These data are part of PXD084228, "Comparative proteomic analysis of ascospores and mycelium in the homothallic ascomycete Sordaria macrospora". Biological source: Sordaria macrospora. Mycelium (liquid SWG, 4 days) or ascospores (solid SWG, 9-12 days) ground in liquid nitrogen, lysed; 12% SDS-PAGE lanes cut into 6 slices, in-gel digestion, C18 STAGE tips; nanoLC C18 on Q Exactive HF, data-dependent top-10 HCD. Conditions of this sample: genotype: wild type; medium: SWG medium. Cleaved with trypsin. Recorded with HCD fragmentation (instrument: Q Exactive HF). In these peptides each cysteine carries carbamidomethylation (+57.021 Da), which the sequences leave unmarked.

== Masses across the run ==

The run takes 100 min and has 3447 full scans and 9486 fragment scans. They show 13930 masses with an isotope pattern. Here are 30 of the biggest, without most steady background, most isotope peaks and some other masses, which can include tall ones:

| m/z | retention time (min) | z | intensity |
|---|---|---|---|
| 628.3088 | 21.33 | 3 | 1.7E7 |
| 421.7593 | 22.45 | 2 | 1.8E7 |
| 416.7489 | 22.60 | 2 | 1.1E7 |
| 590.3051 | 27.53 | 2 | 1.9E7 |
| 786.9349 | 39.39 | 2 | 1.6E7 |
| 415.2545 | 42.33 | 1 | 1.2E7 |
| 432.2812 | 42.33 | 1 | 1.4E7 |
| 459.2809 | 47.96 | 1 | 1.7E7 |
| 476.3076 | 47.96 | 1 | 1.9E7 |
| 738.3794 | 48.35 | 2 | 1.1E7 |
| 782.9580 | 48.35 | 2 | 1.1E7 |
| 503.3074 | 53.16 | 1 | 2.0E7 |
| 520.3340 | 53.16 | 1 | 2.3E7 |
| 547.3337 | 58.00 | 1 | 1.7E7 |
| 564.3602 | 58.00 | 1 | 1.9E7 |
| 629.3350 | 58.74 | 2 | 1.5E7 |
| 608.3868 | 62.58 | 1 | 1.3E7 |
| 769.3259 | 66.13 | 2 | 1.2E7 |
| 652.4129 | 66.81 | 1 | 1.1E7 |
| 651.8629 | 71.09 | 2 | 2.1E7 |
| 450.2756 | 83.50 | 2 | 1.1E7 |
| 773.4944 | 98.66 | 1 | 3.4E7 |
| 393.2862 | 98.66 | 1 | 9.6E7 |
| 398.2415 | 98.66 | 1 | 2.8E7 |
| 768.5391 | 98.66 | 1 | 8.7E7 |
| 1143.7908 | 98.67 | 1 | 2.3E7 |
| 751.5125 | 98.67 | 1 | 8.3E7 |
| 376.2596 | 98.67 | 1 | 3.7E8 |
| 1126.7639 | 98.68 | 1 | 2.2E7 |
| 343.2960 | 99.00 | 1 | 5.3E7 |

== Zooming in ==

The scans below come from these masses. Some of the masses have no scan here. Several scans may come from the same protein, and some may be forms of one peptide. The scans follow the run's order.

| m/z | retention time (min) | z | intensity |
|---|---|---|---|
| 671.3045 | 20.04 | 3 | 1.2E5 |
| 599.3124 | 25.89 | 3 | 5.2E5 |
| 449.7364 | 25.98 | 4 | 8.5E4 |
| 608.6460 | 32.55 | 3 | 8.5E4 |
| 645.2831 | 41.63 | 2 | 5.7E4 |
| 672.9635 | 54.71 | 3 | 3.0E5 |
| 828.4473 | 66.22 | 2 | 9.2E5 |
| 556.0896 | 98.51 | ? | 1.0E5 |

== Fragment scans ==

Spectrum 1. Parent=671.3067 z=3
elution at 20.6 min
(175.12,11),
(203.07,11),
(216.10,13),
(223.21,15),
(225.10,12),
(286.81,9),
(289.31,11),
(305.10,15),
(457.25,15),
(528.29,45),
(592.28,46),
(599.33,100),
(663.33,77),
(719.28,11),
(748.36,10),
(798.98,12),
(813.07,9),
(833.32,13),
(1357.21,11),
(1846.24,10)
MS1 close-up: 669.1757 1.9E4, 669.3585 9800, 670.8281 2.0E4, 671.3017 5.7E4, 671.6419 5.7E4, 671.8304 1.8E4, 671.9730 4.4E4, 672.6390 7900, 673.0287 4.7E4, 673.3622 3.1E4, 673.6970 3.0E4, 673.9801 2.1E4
ID: SHM(ox)AFENTSTNIAAAQM(ox)R
Conf.: 90%
Fragment annotation: {"y1": 175.12, "b2": 225.10, "y4-CH4SO": 457.25, "y5-CH4SO": 528.29, "y5": 592.28, "y6-CH4SO": 599.33, "y6": 663.33, "b6": 719.28, "b7": 833.32}

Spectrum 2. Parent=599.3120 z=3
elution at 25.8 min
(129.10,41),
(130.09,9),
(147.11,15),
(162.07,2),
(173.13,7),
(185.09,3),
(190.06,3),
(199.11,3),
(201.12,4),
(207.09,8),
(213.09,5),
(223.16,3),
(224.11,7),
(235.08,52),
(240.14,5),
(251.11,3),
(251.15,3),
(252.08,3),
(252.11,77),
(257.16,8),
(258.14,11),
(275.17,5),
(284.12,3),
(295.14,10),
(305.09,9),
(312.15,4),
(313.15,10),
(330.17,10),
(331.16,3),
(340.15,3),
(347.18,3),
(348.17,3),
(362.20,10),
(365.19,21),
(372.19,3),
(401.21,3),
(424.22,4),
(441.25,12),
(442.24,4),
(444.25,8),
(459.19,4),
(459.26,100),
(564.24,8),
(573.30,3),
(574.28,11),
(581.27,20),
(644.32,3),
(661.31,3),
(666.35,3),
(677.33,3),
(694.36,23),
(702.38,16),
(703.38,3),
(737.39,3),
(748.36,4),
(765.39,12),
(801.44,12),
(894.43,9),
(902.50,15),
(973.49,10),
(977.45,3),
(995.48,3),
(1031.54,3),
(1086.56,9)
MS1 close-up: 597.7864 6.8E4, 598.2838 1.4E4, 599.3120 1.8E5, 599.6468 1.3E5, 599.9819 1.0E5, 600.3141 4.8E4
ID: NHLTDLAETVKDPSQK
Conf.: 99%
Fragment annotation: {"y1-H2O": 129.10, "y1-NH3": 130.09, "y1": 147.11, "int(TV-CO)": 173.13, "int(PS)": 185.09, "int(TV)": 201.12, "int(DP)": 213.09, "int(HL-CO)": 223.16, "a2": 224.11, "b2-NH3": 235.08, "int(HL)": 251.15, "b2": 252.11, "y2-H2O": 257.16, "y2-NH3": 258.14, "y2": 275.17, "int(PSQ-H2O)": 295.14, "int(LTD-H2O)": 312.15, "int(PSQ)": 313.15, "int(LTD)": 330.17, "b3-H2O": 347.18, "b3-NH3": 348.17, "y3": 362.20, "b3": 365.19, "int(TDLA)": 401.21, "y4-H2O": 441.25, "y4-NH3": 442.24, "int(TVKD)": 444.25, "y4": 459.26, "b5-NH3": 564.24, "y5": 574.28, "b5": 581.27, "b6-NH3": 677.33, "b6": 694.36, "y6": 702.38, "b7-NH3": 748.36, "b7": 765.39, "y7": 801.44, "b8": 894.43, "y8": 902.50, "b9-H2O": 977.45, "b9": 995.48, "y9": 1031.54}

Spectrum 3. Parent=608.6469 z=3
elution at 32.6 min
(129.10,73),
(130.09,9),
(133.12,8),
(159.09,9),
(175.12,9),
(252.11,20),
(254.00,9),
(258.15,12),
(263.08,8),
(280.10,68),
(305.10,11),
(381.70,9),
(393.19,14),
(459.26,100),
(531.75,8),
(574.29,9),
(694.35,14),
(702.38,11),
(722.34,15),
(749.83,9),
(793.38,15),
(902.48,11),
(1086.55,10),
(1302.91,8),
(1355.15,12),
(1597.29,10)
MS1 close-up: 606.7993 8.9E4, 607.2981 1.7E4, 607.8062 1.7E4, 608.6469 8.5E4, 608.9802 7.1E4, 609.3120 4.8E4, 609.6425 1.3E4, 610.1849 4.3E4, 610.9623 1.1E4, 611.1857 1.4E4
Against scan 2, this peptide measures about 28.00 Da heavier. Recurring here: scan 2's y4, y5, y6 and y8. Shifted by that mass: that scan's b3 to 393.19, b7 to 793.38.
ID: (fo)-NHLTDLAETVKDPSQK
Conf.: 80%
Fragment annotation: {"y1-H2O": 129.10, "y1-NH3": 130.09, "a2": 252.11, "y2-NH3": 258.15, "b2-NH3": 263.08, "b2": 280.10, "b3": 393.19, "y4": 459.26, "y5": 574.29, "a6": 694.35, "y6": 702.38, "b6": 722.34, "b7": 793.38, "y8": 902.48}

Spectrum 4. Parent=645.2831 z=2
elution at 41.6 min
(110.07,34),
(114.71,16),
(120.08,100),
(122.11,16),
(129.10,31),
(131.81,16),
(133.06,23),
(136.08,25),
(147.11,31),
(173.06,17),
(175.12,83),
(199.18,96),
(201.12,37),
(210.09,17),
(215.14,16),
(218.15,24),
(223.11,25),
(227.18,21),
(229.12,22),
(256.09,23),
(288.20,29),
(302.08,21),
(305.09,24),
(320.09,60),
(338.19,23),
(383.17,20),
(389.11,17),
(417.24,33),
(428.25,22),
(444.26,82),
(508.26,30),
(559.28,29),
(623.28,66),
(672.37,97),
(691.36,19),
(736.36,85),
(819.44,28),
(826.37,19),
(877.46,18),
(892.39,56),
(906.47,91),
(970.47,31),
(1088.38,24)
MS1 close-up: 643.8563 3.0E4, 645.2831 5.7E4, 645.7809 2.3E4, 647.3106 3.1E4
ID: DGM(ox)SFLDM(ox)SVR
Conf.: 99%
Fragment annotation: {"imm(F)": 120.08, "b2": 173.06, "y1": 175.12, "b3-CH4SO": 256.09, "b3-H2O": 302.08, "b3": 320.09, "b4-H2O": 389.11, "y4-CH4SO": 444.26, "y4": 508.26, "y5": 623.28, "y6-CH4SO": 672.37, "y6": 736.36, "y7-CH4SO": 819.44, "y8-CH4SO": 906.47, "y8": 970.47}

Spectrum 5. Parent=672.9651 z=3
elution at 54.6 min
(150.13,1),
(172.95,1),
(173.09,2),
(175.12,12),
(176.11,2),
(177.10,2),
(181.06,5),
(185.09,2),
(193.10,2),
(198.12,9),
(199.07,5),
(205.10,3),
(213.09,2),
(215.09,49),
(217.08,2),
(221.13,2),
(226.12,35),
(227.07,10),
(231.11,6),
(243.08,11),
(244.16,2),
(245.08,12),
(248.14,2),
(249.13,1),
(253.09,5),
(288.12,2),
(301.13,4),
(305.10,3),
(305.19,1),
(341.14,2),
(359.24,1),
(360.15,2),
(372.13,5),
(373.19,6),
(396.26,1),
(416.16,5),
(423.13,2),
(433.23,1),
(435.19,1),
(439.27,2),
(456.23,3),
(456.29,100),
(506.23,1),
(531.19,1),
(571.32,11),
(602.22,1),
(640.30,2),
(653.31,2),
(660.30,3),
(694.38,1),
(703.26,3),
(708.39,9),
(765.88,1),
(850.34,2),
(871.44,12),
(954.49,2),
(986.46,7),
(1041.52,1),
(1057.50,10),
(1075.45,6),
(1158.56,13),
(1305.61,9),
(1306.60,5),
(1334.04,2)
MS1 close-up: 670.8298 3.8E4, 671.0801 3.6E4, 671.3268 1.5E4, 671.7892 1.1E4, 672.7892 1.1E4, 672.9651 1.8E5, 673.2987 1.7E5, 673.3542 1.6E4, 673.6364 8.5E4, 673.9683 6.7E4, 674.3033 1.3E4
ID: none found

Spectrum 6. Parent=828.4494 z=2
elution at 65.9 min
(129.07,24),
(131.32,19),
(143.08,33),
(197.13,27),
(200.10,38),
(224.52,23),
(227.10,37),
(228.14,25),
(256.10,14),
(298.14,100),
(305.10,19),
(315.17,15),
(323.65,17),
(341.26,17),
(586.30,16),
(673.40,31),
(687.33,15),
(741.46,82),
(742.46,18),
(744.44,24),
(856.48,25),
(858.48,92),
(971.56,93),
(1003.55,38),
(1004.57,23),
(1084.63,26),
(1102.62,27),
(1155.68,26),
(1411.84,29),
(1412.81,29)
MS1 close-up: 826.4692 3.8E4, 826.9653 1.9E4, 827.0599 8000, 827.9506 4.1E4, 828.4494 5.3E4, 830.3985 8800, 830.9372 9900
ID: DGTPEALINAGSLALGR selected as M+1
Conf.: 90%
Fragment annotation: {"b3-H2O": 256.10, "int(PEA)": 298.14, "y7": 673.40, "y8": 744.44, "y9": 858.48, "y10": 971.56, "y11": 1084.63, "y12": 1155.68}

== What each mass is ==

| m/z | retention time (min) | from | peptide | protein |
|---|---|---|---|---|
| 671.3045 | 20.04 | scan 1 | SHM(ox)AFENTSTNIAAAQM(ox)R | UTP--glucose-1-phosphate uridylyltransferase (A0A8S8ZWD4) |
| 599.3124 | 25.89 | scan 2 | NHLTDLAETVKDPSQK | UTP--glucose-1-phosphate uridylyltransferase (A0A8S8ZWD4) |
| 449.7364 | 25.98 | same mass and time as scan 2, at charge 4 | NHLTDLAETVKDPSQK | UTP--glucose-1-phosphate uridylyltransferase (A0A8S8ZWD4) |
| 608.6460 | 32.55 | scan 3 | (fo)-NHLTDLAETVKDPSQK (uncertain) | UTP--glucose-1-phosphate uridylyltransferase (A0A8S8ZWD4), if the peptide is right |
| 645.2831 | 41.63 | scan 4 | DGM(ox)SFLDM(ox)SVR | UTP--glucose-1-phosphate uridylyltransferase (A0A8S8ZWD4) |
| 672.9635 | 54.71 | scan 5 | unknown | - |
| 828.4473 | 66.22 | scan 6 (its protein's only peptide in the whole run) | DGTPEALINAGSLALGR selected as M+1 | D-serine dehydratase-like domain-containing protein (A0A8S8ZMR6) (rests on one peptide) |
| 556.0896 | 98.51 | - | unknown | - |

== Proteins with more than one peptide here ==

- Scans 1, 2 and 4: 3 peptides of UTP--glucose-1-phosphate uridylyltransferase (SMACR_04810, A0A8S8ZWD4). These scans cover residues 33-66 and 150-160 of its 497 residues. Scan 3 may belong here too.